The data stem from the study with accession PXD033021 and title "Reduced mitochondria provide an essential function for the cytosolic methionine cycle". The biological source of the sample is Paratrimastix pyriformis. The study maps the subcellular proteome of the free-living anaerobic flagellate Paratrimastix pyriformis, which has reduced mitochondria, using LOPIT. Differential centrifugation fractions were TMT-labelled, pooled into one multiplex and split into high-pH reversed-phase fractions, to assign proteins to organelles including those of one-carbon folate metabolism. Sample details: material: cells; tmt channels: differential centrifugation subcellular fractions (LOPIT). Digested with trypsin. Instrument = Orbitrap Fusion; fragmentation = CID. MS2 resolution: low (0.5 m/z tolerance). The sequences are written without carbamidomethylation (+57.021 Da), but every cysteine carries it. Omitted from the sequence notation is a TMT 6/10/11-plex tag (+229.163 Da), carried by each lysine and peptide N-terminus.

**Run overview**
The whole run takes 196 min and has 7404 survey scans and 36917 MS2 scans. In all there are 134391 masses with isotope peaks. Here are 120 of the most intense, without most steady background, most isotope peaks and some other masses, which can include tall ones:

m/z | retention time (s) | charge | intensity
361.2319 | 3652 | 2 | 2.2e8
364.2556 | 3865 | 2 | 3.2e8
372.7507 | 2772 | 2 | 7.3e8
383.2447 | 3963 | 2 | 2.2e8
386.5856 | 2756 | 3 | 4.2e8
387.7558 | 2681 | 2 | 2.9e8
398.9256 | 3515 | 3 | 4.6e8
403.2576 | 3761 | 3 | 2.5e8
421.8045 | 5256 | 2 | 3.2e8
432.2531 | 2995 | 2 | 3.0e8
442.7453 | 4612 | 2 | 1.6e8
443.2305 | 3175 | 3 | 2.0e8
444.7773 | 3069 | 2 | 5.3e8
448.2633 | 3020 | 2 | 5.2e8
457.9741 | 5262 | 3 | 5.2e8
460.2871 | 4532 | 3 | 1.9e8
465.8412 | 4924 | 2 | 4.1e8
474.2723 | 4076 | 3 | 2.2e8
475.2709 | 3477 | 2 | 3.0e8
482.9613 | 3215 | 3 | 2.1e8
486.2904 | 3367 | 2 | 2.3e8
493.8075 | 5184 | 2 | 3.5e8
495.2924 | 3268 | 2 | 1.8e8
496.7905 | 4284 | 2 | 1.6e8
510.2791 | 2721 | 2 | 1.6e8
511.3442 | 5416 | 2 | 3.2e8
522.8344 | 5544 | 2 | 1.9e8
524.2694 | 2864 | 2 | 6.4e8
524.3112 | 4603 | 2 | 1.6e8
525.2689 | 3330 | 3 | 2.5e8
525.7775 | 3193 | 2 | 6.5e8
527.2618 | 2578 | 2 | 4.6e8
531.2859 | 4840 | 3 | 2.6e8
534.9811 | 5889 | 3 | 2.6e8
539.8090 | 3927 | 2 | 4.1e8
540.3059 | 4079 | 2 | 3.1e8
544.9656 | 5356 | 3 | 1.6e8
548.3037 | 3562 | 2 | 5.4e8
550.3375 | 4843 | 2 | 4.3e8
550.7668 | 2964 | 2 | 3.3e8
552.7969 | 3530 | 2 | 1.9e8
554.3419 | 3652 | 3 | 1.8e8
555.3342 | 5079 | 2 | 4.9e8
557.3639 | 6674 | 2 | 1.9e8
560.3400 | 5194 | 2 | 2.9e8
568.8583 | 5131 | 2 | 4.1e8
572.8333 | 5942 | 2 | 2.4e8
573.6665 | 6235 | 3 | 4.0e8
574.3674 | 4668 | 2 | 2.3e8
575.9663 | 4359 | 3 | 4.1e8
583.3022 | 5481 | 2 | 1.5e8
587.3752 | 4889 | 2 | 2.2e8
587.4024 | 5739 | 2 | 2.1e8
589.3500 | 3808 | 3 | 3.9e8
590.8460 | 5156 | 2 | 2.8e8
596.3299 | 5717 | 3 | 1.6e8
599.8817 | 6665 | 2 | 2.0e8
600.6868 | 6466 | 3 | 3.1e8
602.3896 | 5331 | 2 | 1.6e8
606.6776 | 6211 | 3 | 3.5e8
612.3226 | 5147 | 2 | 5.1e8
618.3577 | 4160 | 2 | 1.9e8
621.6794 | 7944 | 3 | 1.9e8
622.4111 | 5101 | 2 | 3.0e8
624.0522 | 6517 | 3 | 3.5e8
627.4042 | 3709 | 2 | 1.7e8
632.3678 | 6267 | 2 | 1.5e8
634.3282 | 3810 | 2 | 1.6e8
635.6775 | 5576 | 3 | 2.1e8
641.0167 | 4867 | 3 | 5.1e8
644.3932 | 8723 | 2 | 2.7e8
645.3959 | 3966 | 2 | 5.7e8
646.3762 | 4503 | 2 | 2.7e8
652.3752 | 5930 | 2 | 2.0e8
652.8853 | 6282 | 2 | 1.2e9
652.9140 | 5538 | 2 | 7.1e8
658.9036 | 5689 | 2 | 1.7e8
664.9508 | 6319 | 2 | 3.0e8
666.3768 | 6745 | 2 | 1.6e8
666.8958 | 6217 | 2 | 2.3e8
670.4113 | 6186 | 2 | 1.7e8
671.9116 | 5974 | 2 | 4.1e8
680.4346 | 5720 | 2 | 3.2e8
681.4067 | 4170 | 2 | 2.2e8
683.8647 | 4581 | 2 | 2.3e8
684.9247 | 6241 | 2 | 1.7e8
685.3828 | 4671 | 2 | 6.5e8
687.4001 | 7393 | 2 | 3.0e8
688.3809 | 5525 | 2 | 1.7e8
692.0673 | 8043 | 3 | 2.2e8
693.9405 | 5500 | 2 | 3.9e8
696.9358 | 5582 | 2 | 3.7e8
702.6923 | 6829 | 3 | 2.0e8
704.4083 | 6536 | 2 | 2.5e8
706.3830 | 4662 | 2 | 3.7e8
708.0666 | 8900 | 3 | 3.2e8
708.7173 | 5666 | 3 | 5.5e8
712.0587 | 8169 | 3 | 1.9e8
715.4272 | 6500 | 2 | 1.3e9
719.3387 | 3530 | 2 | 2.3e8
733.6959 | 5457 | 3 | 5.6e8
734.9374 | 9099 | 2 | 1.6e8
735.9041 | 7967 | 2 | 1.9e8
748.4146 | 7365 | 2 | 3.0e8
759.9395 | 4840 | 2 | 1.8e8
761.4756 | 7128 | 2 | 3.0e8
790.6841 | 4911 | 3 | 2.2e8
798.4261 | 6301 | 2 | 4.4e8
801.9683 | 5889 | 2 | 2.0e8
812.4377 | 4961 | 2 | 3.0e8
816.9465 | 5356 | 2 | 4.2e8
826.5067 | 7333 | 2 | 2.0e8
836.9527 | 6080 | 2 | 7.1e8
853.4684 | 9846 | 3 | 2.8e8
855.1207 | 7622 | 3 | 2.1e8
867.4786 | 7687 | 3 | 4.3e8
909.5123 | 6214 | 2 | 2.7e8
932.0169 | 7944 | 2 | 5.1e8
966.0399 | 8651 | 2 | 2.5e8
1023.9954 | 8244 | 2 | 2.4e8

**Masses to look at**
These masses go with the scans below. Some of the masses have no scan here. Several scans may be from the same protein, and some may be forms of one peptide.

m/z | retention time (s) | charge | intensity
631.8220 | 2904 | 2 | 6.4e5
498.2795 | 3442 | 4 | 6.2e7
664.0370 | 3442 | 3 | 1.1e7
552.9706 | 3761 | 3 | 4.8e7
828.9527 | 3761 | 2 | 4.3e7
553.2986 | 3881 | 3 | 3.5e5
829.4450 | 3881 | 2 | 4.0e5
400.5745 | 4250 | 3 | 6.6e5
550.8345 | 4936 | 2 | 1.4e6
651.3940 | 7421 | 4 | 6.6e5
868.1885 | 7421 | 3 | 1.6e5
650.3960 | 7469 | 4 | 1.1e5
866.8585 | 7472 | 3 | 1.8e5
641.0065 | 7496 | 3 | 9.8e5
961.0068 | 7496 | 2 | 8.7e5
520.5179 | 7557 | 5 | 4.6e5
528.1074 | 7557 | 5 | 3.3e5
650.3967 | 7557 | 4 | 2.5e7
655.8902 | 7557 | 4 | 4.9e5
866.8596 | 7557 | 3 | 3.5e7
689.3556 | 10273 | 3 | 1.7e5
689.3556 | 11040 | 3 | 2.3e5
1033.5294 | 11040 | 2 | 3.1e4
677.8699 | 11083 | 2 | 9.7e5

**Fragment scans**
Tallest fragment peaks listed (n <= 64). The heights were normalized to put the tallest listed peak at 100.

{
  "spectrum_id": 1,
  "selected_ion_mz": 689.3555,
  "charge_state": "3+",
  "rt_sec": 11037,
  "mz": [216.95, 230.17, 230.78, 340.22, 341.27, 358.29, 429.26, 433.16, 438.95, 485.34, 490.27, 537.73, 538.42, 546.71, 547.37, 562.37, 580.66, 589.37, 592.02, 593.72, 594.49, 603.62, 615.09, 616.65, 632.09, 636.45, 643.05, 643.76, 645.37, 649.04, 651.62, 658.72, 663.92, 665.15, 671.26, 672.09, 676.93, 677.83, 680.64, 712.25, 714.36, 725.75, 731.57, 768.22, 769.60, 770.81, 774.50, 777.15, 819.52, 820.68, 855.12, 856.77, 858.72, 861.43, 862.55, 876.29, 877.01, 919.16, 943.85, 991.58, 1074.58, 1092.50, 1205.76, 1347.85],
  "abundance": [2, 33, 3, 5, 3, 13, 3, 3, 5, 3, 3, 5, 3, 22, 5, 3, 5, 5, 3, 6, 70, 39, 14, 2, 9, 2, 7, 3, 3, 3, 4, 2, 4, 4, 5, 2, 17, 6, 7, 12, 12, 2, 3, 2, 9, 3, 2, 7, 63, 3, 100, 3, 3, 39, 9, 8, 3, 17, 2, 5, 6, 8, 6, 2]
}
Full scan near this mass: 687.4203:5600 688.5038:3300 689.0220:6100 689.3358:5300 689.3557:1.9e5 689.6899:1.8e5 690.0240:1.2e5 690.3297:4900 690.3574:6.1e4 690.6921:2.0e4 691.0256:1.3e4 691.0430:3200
Putative IDs:
#1 M(+15.99)LVGMVDTIFADVAQPN [95%]
Protein: rRNA 2'-O-methyltransferase fibrillarin (PAPYR_3237, A0ABQ8UQ75)
Fragment annotation:
  855.12 b14^2
  594.49 b9-18^2
  819.52 b13^2
  603.62 b9^2
  861.43 y8
  230.17 y2
  546.71 b8^2
  676.93 b10^2
  919.16 b15^2
  358.29 y3
  714.36 y7
  712.25 b11^2
  862.55 y8 iso1
  876.29 b6
  1092.50 b8
  1074.58 b8-18
  1205.76 b9
  589.37 b3
  340.22 y3-18
  991.58 b7
  490.27 b2
  429.26 y4

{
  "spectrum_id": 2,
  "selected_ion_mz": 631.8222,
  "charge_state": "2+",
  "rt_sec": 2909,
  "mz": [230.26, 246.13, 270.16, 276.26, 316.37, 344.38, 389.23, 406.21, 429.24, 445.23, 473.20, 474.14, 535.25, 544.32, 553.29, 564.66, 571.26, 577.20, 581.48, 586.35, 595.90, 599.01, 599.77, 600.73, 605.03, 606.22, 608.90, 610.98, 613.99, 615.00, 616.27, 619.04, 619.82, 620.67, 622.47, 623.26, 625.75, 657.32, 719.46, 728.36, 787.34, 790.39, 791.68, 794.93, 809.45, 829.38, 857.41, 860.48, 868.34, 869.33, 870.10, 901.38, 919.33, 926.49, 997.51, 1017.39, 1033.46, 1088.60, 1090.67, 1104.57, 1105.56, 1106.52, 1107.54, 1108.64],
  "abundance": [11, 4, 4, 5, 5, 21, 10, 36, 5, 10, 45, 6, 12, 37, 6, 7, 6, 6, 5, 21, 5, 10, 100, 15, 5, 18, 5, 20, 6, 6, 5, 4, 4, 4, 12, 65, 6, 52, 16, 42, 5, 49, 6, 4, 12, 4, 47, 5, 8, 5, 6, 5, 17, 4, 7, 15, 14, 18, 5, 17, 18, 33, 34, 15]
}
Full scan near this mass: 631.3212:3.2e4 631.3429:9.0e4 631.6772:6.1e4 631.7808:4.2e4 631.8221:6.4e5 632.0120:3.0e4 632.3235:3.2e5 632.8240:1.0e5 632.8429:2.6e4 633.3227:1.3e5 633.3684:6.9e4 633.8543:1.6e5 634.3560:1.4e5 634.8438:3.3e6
Putative IDs:
#1 NEALAECAR [99%]
Protein: Taxilin beta (PAPYR_12478, A0ABQ8U1V0)
Fragment annotation:
  623.26 prec-18^2
  657.32 b4
  790.39 y7
  857.41 b6
  473.20 b2
  728.36 b5
  544.32 b3
  406.21 y3
  344.38 b1
  606.22 y5
  1088.60 b8
  919.33 y8
  719.46 y6
  1017.39 b7
  535.25 y4
  445.23 a2
  389.23 y3-17
  474.14 b2 iso1
  316.37 a1
  901.38 y8-18
  246.13 y2
  829.38 a6

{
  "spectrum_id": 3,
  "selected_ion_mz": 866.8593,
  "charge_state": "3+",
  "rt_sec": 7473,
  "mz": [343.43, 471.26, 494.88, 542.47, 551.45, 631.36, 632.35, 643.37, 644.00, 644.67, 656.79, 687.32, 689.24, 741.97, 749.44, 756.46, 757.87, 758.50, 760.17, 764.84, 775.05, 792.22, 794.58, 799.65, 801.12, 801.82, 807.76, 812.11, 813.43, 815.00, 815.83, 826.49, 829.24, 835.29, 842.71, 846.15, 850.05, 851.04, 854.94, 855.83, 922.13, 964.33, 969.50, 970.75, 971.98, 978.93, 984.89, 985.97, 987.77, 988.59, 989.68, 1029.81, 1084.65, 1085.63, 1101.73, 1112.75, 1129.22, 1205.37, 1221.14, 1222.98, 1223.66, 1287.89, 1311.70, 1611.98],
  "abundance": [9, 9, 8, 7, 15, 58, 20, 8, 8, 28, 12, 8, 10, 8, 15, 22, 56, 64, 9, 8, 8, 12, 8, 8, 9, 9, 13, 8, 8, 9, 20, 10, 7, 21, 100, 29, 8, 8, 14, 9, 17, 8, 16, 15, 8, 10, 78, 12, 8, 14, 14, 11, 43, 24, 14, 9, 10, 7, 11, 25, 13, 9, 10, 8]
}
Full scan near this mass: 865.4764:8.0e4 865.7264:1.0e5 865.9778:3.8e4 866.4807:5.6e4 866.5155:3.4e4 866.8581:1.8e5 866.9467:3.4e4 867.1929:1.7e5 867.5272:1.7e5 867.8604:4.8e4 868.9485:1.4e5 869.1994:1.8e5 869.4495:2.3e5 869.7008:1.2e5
Putative IDs:
#1 LGAATLGGVDNIWIKPGTK [99%]
Protein: rRNA 2'-O-methyltransferase fibrillarin (PAPYR_3237, A0ABQ8UQ75)
Fragment annotation:
  984.89 b15^2
  631.36 y4
  757.87 y9^2
  1084.65 b10
  644.67 y7^2
  1085.63 b10 iso1
  756.46 b6
  815.83 y10^2
  632.35 y4 iso1
  922.13 y13^2
  969.50 b9
  551.45 y6^2
  988.59 y5
  1101.73 y6
  978.93 y14^2
  1311.70 b12
  471.26 b3
  1287.89 y7
  494.88 y5^2
  643.37 b5
  813.43 b7
  1611.98 y10-18
  542.47 b4

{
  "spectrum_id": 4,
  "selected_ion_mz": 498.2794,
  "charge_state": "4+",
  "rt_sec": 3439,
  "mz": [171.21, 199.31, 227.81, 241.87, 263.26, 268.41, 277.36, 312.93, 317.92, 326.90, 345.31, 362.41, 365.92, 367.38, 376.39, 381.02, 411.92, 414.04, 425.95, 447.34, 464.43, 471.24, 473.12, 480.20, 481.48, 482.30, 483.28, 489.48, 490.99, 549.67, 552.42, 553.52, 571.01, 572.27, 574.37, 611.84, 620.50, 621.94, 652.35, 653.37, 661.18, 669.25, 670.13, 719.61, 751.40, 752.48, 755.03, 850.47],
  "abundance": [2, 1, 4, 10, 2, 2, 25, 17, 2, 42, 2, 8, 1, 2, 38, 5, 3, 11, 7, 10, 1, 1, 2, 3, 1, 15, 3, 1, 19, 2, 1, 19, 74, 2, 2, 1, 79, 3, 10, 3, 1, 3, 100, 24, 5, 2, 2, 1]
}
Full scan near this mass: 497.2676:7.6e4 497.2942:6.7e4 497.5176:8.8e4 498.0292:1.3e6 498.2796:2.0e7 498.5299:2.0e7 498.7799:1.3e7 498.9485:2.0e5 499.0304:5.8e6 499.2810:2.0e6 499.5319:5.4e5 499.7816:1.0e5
Putative IDs:
#1 DHAVVVCSYRPTK [99%]
Protein: rRNA 2'-O-methyltransferase fibrillarin (PAPYR_3237, A0ABQ8UQ75)
Fragment annotation:
  670.13 y9^2
  620.50 y8^2
  571.01 y7^2
  326.90 b4^2
  376.39 y1
  277.36 b3^2
  719.61 y10^2
  490.99 y6^2
  553.52 b3
  482.30 b2
  414.04 y8^3
  241.87 b2^2
  652.35 b4
  447.34 y5^2 or y9^3
  425.95 b6^2
  381.02 y7^3
  751.40 b5
  483.28 b2 iso1
  480.20 y10^3
  621.94 b9-18^2
  653.37 b4 iso1
  574.37 y3
  755.03 y11^2
  345.31 b1
  752.48 b5 iso1

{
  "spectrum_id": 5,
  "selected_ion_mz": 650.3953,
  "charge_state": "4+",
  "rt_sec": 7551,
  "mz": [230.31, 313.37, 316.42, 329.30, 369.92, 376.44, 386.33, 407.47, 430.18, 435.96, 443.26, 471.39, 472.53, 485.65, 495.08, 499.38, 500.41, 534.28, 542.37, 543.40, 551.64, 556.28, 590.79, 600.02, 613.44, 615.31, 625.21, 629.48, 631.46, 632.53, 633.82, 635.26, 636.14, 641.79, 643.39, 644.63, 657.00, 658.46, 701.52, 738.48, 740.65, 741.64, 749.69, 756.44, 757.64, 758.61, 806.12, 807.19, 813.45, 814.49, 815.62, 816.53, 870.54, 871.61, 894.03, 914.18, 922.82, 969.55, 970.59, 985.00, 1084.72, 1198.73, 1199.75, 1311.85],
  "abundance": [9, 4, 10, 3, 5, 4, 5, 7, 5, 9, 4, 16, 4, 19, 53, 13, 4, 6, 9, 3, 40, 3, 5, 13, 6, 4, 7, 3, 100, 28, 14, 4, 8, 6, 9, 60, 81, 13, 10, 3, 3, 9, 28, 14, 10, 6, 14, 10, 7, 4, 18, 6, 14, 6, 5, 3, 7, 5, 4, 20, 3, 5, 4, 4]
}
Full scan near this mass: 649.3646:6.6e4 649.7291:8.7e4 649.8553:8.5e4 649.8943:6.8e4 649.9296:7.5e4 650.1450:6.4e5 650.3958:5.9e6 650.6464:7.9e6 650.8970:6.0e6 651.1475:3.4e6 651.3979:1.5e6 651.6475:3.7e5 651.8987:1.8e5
Same neutral mass as scan 3, in a different charge state. Shared peaks include that scan's b7, b12, b15^2, y4, y5^2, y6^2, y7^2 and y10^2.
Putative IDs:
#1 LGAATLGGVDNIWIKPGTK [99%]
Protein: rRNA 2'-O-methyltransferase fibrillarin (PAPYR_3237, A0ABQ8UQ75)
Fragment annotation:
  631.46 y4
  644.63 y7^2
  495.08 y5^2
  551.64 y6^2
  749.69 b13^2 or y9-17^2
  632.53 y4 iso1
  985.00 b15^2
  485.65 b9^2
  815.62 y10^2
  471.39 b3
  806.12 b14^2
  870.54 b8
  756.44 b6
  600.02 b11^2
  316.42 y4^2
  643.39 b5
  435.96 b8^2
  542.37 b4
  813.45 b7
  613.44 y4-18
  534.28 y3
  871.61 b8 iso1
  1198.73 b11
  443.26 a3
  814.49 b7 iso1
  1199.75 b11 iso1
  472.53 b3 iso1
  1311.85 b12
  376.44 y1
  738.48 b6-18
  543.40 b4 iso1

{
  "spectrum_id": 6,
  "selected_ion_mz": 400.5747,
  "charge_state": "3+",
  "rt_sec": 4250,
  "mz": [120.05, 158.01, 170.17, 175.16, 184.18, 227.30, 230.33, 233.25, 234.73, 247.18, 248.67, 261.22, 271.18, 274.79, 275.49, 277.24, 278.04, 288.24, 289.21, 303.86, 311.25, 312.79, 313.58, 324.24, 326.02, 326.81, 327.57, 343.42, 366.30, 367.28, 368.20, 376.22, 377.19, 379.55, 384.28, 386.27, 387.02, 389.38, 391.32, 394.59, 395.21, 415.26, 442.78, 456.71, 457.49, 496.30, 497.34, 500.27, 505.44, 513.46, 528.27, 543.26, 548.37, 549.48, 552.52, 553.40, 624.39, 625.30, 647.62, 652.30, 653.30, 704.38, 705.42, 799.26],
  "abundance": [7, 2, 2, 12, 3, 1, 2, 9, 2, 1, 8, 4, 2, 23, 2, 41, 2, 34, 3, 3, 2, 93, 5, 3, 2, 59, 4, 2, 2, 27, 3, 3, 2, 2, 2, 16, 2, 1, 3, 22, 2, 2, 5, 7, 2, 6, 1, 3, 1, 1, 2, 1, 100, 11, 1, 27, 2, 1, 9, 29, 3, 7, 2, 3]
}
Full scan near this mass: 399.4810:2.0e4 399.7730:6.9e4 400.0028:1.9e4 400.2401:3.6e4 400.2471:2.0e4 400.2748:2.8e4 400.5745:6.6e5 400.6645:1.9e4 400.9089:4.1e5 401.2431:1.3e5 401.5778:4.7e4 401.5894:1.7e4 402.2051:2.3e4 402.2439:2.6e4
Putative IDs:
#1 HEGVFILR [99%]
Protein: rRNA 2'-O-methyltransferase fibrillarin (PAPYR_3237, A0ABQ8UQ75)
Fragment annotation:
  548.37 y4
  326.81 b4^2
  277.24 b3^2
  288.24 y2
  652.30 b4
  553.40 b3
  367.28 b1
  274.79 y4^2
  394.59 prec-18^3
  175.16 y1
  549.48 y4 iso1
  647.62 y5
  248.67 b2^2
  704.38 y6
  456.71 b6^2
  120.05 imm(F)
  496.30 b2
  324.24 y5^2
  653.30 b4 iso1
  184.18 b1^2
  368.20 b1 iso1
  391.32 b5-18^2
  384.28 y3-17
  705.42 y6 iso1
  497.34 b2 iso1

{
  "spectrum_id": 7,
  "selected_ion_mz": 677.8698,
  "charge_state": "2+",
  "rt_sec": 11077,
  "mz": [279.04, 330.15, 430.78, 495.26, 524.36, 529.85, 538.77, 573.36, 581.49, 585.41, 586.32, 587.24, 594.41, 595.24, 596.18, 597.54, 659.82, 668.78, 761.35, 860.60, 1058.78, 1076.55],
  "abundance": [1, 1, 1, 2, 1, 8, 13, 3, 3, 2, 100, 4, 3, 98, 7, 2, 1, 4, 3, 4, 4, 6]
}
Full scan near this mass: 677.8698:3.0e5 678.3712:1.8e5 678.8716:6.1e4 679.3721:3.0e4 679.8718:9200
Putative IDs:
#1 MLVGMVDTIF [90%]
Protein: rRNA 2'-O-methyltransferase fibrillarin (PAPYR_3237, A0ABQ8UQ75)
Fragment annotation:
  1076.55 b8
  1058.78 b8-18
  668.78 prec-18^2
  860.60 b6
  573.36 b3
  761.35 b5
  594.41 y5
  495.26 y4

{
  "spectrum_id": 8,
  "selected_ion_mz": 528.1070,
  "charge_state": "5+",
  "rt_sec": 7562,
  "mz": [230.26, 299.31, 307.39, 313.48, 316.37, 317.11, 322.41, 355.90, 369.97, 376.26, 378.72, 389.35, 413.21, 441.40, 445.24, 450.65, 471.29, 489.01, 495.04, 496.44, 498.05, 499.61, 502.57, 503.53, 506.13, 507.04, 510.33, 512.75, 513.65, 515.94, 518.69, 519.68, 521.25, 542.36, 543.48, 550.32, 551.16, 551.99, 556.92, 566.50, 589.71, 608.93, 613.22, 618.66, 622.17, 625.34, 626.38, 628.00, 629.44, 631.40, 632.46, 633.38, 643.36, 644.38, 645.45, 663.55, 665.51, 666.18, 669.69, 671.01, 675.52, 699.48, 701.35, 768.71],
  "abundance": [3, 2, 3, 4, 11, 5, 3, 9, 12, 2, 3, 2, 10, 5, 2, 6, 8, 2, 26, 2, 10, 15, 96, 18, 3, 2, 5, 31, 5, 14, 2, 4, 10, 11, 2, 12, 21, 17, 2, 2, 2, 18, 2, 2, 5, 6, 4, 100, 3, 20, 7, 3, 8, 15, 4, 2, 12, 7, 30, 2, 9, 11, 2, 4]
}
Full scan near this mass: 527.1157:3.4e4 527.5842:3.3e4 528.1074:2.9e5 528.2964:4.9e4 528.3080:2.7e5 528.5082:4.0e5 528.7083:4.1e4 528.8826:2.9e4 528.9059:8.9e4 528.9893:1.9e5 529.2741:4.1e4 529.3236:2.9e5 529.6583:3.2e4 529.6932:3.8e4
Compared with scan 3, the neutral mass is about 37.94 Da heavier. The peaks in common include scan 3's b3, b4, b5, y4, y5^2 and y7^2.
Putative IDs:
#1 LGAATLGGVDNIWIKPGTK + a calcium ion in place of two protons (+37.947 Da) (site open) [90%]
Protein: rRNA 2'-O-methyltransferase fibrillarin (PAPYR_3237, A0ABQ8UQ75)
Fragment annotation:
  628.00 y13^3
  495.04 y5^2
  631.40 y4
  608.93 y12^3
  644.38 y7^2
  665.51 y14^3
  316.37 y4^2
  542.36 b4
  675.52 b12^2
  643.36 b5
  471.29 b3
  632.46 y4 iso1
  625.34 b5-18
  376.26 y1
  543.48 b4 iso1

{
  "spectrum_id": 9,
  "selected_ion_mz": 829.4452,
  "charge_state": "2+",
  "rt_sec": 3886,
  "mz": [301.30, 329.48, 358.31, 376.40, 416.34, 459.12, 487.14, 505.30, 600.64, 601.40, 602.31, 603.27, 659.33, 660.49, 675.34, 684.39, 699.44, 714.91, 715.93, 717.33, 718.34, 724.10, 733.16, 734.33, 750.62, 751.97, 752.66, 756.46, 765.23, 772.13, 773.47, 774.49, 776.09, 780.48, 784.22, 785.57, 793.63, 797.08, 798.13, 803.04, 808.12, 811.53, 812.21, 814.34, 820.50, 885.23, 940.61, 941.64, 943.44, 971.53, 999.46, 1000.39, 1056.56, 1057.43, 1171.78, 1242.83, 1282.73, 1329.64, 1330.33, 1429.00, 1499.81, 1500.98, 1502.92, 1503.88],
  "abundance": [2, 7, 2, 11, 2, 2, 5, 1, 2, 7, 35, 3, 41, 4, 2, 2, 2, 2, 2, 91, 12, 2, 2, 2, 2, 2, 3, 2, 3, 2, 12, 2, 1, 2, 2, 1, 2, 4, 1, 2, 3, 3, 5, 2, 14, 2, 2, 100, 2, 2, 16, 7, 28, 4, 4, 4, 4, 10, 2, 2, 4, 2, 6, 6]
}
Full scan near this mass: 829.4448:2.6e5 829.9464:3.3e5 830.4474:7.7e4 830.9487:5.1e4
Putative IDs:
#1 VSADDPANPGQ(+0.98)K [99%]
Protein: rRNA 2'-O-methyltransferase fibrillarin (PAPYR_3237, A0ABQ8UQ75)
Fragment annotation:
  941.64 y7
  717.33 b5
  659.33 y4
  602.31 b4
  1056.56 y8
  999.46 b8
  820.50 prec-18^2
  773.47 y5
  718.34 b5 iso1
  376.40 y1
  1329.64 y11
  329.48 b1
  1000.39 b8 iso1
  1057.43 y8 iso1
  1282.73 b11
  1242.83 y10
  660.49 y4 iso1
  1171.78 y9
  603.27 b4 iso1
  971.53 a8
  774.49 y5 iso1
  416.34 b2
  814.34 b6
  505.30 y2

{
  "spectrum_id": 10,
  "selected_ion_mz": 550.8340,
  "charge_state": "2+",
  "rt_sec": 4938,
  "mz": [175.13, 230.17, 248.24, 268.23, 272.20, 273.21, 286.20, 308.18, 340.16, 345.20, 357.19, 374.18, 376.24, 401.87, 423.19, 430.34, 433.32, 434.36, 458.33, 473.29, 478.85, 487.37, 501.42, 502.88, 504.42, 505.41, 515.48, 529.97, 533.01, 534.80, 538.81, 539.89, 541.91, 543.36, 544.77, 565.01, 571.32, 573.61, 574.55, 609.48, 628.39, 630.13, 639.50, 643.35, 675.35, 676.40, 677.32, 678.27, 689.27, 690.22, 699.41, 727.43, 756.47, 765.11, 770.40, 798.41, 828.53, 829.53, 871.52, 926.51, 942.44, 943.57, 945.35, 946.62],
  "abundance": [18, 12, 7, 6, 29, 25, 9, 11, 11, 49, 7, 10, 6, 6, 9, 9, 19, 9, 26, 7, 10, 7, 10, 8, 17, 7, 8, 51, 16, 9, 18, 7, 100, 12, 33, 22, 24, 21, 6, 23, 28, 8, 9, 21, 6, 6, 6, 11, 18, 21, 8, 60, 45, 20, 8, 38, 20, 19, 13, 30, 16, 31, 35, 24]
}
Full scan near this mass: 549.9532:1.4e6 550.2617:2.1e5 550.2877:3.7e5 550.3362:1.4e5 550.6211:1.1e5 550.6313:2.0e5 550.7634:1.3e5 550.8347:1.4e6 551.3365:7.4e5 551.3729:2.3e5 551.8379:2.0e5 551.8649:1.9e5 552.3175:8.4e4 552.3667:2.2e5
Putative IDs:
#1 DLLGVAQR [99%]
Protein: rRNA 2'-O-methyltransferase fibrillarin (PAPYR_3237, A0ABQ8UQ75)
Fragment annotation:
  541.91 prec-18^2
  727.43 b5
  345.20 b1
  756.47 y7
  798.41 b6
  926.51 b7
  628.39 b4
  458.33 b2
  571.32 b3
  643.35 y6
  175.13 y1
  543.36 a3
  374.18 y3
  430.34 a2
  699.41 a5
  473.29 y4
  357.19 y3-17

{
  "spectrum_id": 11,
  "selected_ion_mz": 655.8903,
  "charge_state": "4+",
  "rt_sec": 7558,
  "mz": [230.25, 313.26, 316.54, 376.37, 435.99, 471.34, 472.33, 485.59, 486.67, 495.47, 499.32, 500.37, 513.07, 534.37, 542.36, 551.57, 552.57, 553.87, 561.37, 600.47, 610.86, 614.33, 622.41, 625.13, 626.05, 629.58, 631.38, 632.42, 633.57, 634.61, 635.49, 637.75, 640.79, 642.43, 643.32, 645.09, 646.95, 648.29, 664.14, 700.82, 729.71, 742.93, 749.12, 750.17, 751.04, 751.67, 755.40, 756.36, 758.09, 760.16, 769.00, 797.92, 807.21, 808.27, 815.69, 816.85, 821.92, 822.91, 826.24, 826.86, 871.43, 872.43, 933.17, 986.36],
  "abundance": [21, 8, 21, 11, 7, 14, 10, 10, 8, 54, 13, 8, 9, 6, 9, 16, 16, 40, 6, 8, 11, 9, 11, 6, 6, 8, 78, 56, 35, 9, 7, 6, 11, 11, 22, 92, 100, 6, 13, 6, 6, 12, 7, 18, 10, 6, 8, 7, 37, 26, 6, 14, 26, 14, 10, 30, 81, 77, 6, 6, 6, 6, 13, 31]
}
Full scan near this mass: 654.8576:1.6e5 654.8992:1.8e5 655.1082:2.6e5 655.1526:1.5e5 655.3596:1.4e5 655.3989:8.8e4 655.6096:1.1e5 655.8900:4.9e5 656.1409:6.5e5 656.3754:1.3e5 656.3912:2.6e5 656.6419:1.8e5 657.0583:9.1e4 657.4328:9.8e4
Against scan 3, this peptide measures about 21.98 Da heavier. Shared peaks include that scan's b3, b4, b5, y4 and y9^2. Moved by the same mass, divided by the ion's charge: that scan's y13^2 to 933.17.
Putative IDs:
#1 LGAATLGGVDNIWIKPGTK, carrying a sodium ion in place of a proton (+21.982 Da) at an undetermined site [90%]
Protein: rRNA 2'-O-methyltransferase fibrillarin (PAPYR_3237, A0ABQ8UQ75)
Fragment annotation:
  631.38 y4
  553.87 b10^2
  758.09 y9^2
  816.85 b14^2
  760.16 y18^3 or b13^2
  643.32 b5
  551.57 y6^2 or y10^3
  471.34 b3
  933.17 y13^2
  610.86 b11^2
  376.37 y1
  485.59 b9^2
  614.33 y4-17
  542.36 b4
  749.12 y9-18^2
  534.37 y3

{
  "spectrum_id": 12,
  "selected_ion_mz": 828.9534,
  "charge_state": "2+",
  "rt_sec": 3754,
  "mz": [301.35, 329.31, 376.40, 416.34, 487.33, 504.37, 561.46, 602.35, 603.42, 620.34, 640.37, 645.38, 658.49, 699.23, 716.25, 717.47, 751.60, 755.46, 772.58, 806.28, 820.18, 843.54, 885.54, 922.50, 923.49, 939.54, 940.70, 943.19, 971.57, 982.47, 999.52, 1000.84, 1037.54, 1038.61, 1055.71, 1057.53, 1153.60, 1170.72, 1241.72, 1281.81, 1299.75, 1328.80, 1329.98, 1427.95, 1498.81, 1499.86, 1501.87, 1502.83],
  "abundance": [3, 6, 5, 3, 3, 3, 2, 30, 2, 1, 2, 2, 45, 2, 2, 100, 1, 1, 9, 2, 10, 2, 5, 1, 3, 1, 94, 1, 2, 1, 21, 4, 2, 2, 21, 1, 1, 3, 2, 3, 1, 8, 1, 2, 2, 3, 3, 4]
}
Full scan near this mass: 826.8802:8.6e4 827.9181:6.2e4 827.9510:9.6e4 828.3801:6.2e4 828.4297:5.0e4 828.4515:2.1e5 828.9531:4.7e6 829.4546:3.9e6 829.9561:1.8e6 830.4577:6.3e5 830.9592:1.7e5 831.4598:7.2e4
Relative to scan 9, this peptide measures about 0.98 Da lighter. Recurring here: that scan's b1, b2, b4, b5, b8 and y1.
Putative IDs:
#1 VSADDPANPGQK [99%]
Protein: rRNA 2'-O-methyltransferase fibrillarin (PAPYR_3237, A0ABQ8UQ75)
Fragment annotation:
  717.47 b5
  940.70 y7
  658.49 y4
  602.35 b4
  1055.71 y8
  999.52 b8
  820.18 prec-18^2
  772.58 y5
  1328.80 y11
  329.31 b1
  376.40 y1
  885.54 b7
  416.34 b2
  1281.81 b11
  1170.72 y9
  923.49 y7-17
  504.37 y2
  301.35 a1
  971.57 a8
  1241.72 y10
  603.42 b4 iso1
  561.46 y3
  1329.98 y11 iso1

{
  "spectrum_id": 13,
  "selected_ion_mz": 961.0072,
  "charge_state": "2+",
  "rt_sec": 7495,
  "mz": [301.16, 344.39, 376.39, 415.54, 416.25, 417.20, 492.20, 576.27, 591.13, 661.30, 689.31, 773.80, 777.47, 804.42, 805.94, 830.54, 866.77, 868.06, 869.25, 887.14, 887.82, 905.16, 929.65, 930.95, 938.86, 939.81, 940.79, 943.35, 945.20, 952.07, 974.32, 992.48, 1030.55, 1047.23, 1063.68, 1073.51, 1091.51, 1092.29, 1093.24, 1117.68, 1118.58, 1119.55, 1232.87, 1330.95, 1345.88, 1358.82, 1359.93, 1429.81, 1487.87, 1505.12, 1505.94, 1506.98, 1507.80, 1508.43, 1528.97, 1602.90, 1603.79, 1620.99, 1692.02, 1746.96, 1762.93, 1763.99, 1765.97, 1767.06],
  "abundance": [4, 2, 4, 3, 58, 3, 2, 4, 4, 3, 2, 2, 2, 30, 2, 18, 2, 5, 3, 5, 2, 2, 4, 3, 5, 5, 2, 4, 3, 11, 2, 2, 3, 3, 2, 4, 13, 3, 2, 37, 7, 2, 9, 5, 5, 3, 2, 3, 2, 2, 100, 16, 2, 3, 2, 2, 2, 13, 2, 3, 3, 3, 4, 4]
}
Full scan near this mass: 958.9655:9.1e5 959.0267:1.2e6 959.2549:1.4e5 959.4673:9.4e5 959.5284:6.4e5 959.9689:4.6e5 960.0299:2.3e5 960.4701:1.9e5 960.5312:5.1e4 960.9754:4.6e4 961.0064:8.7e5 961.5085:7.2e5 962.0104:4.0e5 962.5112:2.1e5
Putative IDs:
#1 AN(+0.98)CIDSTVPAAVVFAR [99%]
Protein: rRNA 2'-O-methyltransferase fibrillarin (PAPYR_3237, A0ABQ8UQ75)
Fragment annotation:
  1505.94 y14
  416.25 b2
  1117.68 y11
  804.42 b5
  830.54 y8
  1506.98 y14 iso1
  1091.51 b8
  1620.99 y15
  952.07 prec-18^2
  1232.87 y12
  1118.58 y11 iso1
  1345.88 y13
  576.27 b3
  929.65 y9
  1073.51 b8-18
  301.16 b1
  661.30 a4
  1429.81 b12
  417.20 b2 iso1
  1746.96 b15
  1030.55 y10
  974.32 b7-18
  689.31 b4
  492.20 y4
  992.48 b7
  1528.97 b13
  1487.87 y14-18
  1602.90 y15-18

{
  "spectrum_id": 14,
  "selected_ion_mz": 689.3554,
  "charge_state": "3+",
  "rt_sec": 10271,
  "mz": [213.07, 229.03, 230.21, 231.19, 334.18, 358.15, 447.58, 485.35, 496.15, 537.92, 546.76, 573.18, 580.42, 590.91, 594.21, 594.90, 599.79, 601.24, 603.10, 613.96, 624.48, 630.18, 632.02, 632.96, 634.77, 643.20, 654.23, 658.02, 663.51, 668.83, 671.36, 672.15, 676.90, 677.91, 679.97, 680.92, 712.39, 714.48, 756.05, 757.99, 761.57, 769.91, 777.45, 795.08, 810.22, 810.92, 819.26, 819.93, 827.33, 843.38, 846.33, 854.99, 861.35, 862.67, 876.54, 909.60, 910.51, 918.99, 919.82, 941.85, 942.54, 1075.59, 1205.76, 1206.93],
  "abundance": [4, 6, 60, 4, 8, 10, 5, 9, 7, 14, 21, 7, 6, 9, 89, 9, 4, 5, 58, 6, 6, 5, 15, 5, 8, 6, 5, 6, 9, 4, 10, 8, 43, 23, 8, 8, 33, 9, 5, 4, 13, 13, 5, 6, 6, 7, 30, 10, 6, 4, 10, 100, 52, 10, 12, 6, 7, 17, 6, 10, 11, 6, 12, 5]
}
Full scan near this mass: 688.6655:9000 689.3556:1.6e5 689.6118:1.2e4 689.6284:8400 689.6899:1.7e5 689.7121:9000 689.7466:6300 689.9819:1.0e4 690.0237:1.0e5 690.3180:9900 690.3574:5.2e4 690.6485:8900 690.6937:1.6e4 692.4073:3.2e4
Same precursor as scan 1, but 13 min earlier. A modification may sit on another residue here, which would move the fragments between the two sites. Shared peaks include scan 1's b11^2, b13^2, b14^2, b15^2, y2, y3, y7 and y8.
Putative IDs:
#1 MLVGM(+15.99)VDTIFADVAQPN [80%]
#2 M(+15.99)LVGMVDTIFADVAQPN [20%]
Protein: rRNA 2'-O-methyltransferase fibrillarin (PAPYR_3237, A0ABQ8UQ75)
Fragment annotation (top candidate):
  854.99 b14^2
  594.21 b9-18^2
  230.21 y2
  603.10 b9^2
  861.35 y8
  676.90 b10^2
  712.39 b11^2
  819.26 b13^2
  546.76 b8^2
  918.99 b15^2
  537.92 b8-18^2
  769.91 b12^2
  1205.76 b9
  876.54 b6
  358.15 y3
  714.48 y7
  643.20 y6
  1075.59 y10
  1206.93 b9 iso1
  777.45 b5
  213.07 y2-17

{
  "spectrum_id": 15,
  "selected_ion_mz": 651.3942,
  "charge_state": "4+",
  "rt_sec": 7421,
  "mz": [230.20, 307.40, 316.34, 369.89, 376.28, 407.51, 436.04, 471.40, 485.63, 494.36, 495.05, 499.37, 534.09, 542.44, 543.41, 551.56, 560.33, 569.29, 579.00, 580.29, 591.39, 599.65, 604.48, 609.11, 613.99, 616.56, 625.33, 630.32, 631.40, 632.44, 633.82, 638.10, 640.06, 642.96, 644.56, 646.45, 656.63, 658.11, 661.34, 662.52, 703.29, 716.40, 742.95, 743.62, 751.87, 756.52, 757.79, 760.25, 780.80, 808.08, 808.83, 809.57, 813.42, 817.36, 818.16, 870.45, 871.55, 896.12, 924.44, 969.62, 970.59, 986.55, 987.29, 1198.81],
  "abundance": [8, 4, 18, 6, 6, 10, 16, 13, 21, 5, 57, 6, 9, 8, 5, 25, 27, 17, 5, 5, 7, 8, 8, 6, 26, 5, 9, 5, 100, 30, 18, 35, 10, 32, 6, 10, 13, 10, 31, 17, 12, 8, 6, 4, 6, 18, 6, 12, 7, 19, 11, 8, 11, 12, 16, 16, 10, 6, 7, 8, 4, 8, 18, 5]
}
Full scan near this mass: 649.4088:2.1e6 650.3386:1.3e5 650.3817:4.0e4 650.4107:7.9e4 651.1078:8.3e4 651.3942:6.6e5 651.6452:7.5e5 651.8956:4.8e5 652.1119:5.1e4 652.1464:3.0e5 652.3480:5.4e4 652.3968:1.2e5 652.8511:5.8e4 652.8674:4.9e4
Against scan 3, the neutral mass is about 3.99 Da heavier. Shared peaks include that scan's b3, b4, b6, b7, b9, y4, y5^2 and y6^2. Moved by the same mass, divided by the ion's charge: scan 3's b15^2 to 986.55, y7^2 to 646.45, y9^2 to 760.25, y10^2 to 817.36.
Putative IDs:
#1 LGAATLGGVDNIW(+3.99)IKPGTK [90%]
Protein: rRNA 2'-O-methyltransferase fibrillarin (PAPYR_3237, A0ABQ8UQ75)
Fragment annotation:
  631.40 y4
  495.05 y5^2
  632.44 y4 iso1
  551.56 y6^2
  485.63 b9^2
  808.08 b14^2
  316.34 y4^2
  756.52 b6
  870.45 b8
  656.63 b12^2
  471.40 b3
  703.29 y8^2
  817.36 y10^2
  760.25 y9^2
  813.42 b7
  871.55 b8 iso1
  646.45 y7^2
  625.33 b5-18
  534.09 b10-18^2 or y3
  969.62 b9
  542.44 b4
  986.55 b15^2
  376.28 y1
  616.56 y13^3
  1198.81 b11

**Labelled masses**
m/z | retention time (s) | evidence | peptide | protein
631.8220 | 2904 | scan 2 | NEALAECAR | Taxilin beta (A0ABQ8U1V0)
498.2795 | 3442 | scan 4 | DHAVVVCSYRPTK | rRNA 2'-O-methyltransferase fibrillarin (A0ABQ8UQ75)
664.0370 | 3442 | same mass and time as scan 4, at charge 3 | DHAVVVCSYRPTK | rRNA 2'-O-methyltransferase fibrillarin (A0ABQ8UQ75)
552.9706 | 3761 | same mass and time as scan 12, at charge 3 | VSADDPANPGQK | rRNA 2'-O-methyltransferase fibrillarin (A0ABQ8UQ75)
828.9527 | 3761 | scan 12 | VSADDPANPGQK | rRNA 2'-O-methyltransferase fibrillarin (A0ABQ8UQ75)
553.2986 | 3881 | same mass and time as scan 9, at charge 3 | VSADDPANPGQ(+0.98)K | rRNA 2'-O-methyltransferase fibrillarin (A0ABQ8UQ75)
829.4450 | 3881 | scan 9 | VSADDPANPGQ(+0.98)K | rRNA 2'-O-methyltransferase fibrillarin (A0ABQ8UQ75)
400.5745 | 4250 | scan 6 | HEGVFILR | rRNA 2'-O-methyltransferase fibrillarin (A0ABQ8UQ75)
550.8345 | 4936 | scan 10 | DLLGVAQR | rRNA 2'-O-methyltransferase fibrillarin (A0ABQ8UQ75)
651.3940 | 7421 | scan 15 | LGAATLGGVDNIW(+3.99)IKPGTK | rRNA 2'-O-methyltransferase fibrillarin (A0ABQ8UQ75)
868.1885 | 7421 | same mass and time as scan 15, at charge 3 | LGAATLGGVDNIW(+3.99)IKPGTK | rRNA 2'-O-methyltransferase fibrillarin (A0ABQ8UQ75)
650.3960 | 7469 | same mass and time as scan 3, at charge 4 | LGAATLGGVDNIWIKPGTK | rRNA 2'-O-methyltransferase fibrillarin (A0ABQ8UQ75)
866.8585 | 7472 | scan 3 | LGAATLGGVDNIWIKPGTK | rRNA 2'-O-methyltransferase fibrillarin (A0ABQ8UQ75)
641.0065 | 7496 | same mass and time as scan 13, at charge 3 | AN(+0.98)CIDSTVPAAVVFAR | rRNA 2'-O-methyltransferase fibrillarin (A0ABQ8UQ75)
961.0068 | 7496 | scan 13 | AN(+0.98)CIDSTVPAAVVFAR | rRNA 2'-O-methyltransferase fibrillarin (A0ABQ8UQ75)
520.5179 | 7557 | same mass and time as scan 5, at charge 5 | LGAATLGGVDNIWIKPGTK | rRNA 2'-O-methyltransferase fibrillarin (A0ABQ8UQ75)
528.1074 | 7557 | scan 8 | LGAATLGGVDNIWIKPGTK + a calcium ion in place of two protons (+37.947 Da) (site open) | rRNA 2'-O-methyltransferase fibrillarin (A0ABQ8UQ75)
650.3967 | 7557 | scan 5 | LGAATLGGVDNIWIKPGTK | rRNA 2'-O-methyltransferase fibrillarin (A0ABQ8UQ75)
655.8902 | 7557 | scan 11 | LGAATLGGVDNIWIKPGTK with a sodium ion in place of a proton (+21.982 Da); the site is not settled | rRNA 2'-O-methyltransferase fibrillarin (A0ABQ8UQ75)
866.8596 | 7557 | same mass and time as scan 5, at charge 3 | LGAATLGGVDNIWIKPGTK | rRNA 2'-O-methyltransferase fibrillarin (A0ABQ8UQ75)
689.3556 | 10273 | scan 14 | MLVGM(+15.99)VDTIFADVAQPN (site uncertain) | rRNA 2'-O-methyltransferase fibrillarin (A0ABQ8UQ75)
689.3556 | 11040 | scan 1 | M(+15.99)LVGMVDTIFADVAQPN | rRNA 2'-O-methyltransferase fibrillarin (A0ABQ8UQ75)
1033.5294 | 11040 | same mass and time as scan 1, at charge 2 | M(+15.99)LVGMVDTIFADVAQPN | rRNA 2'-O-methyltransferase fibrillarin (A0ABQ8UQ75)
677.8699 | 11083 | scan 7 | MLVGMVDTIF | rRNA 2'-O-methyltransferase fibrillarin (A0ABQ8UQ75)

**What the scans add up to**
- Scans 1, 3, 4, 5, 6, 7, 8, 9, 10, 11, 12, 13, 14 and 15: 8 peptides of rRNA 2'-O-methyltransferase fibrillarin (PAPYR_3237, A0ABQ8UQ75). These scans cover residues 80-87, 110-121, 134-152, 189-196, 215-231, 256-271 and 295-307 of its 317 residues.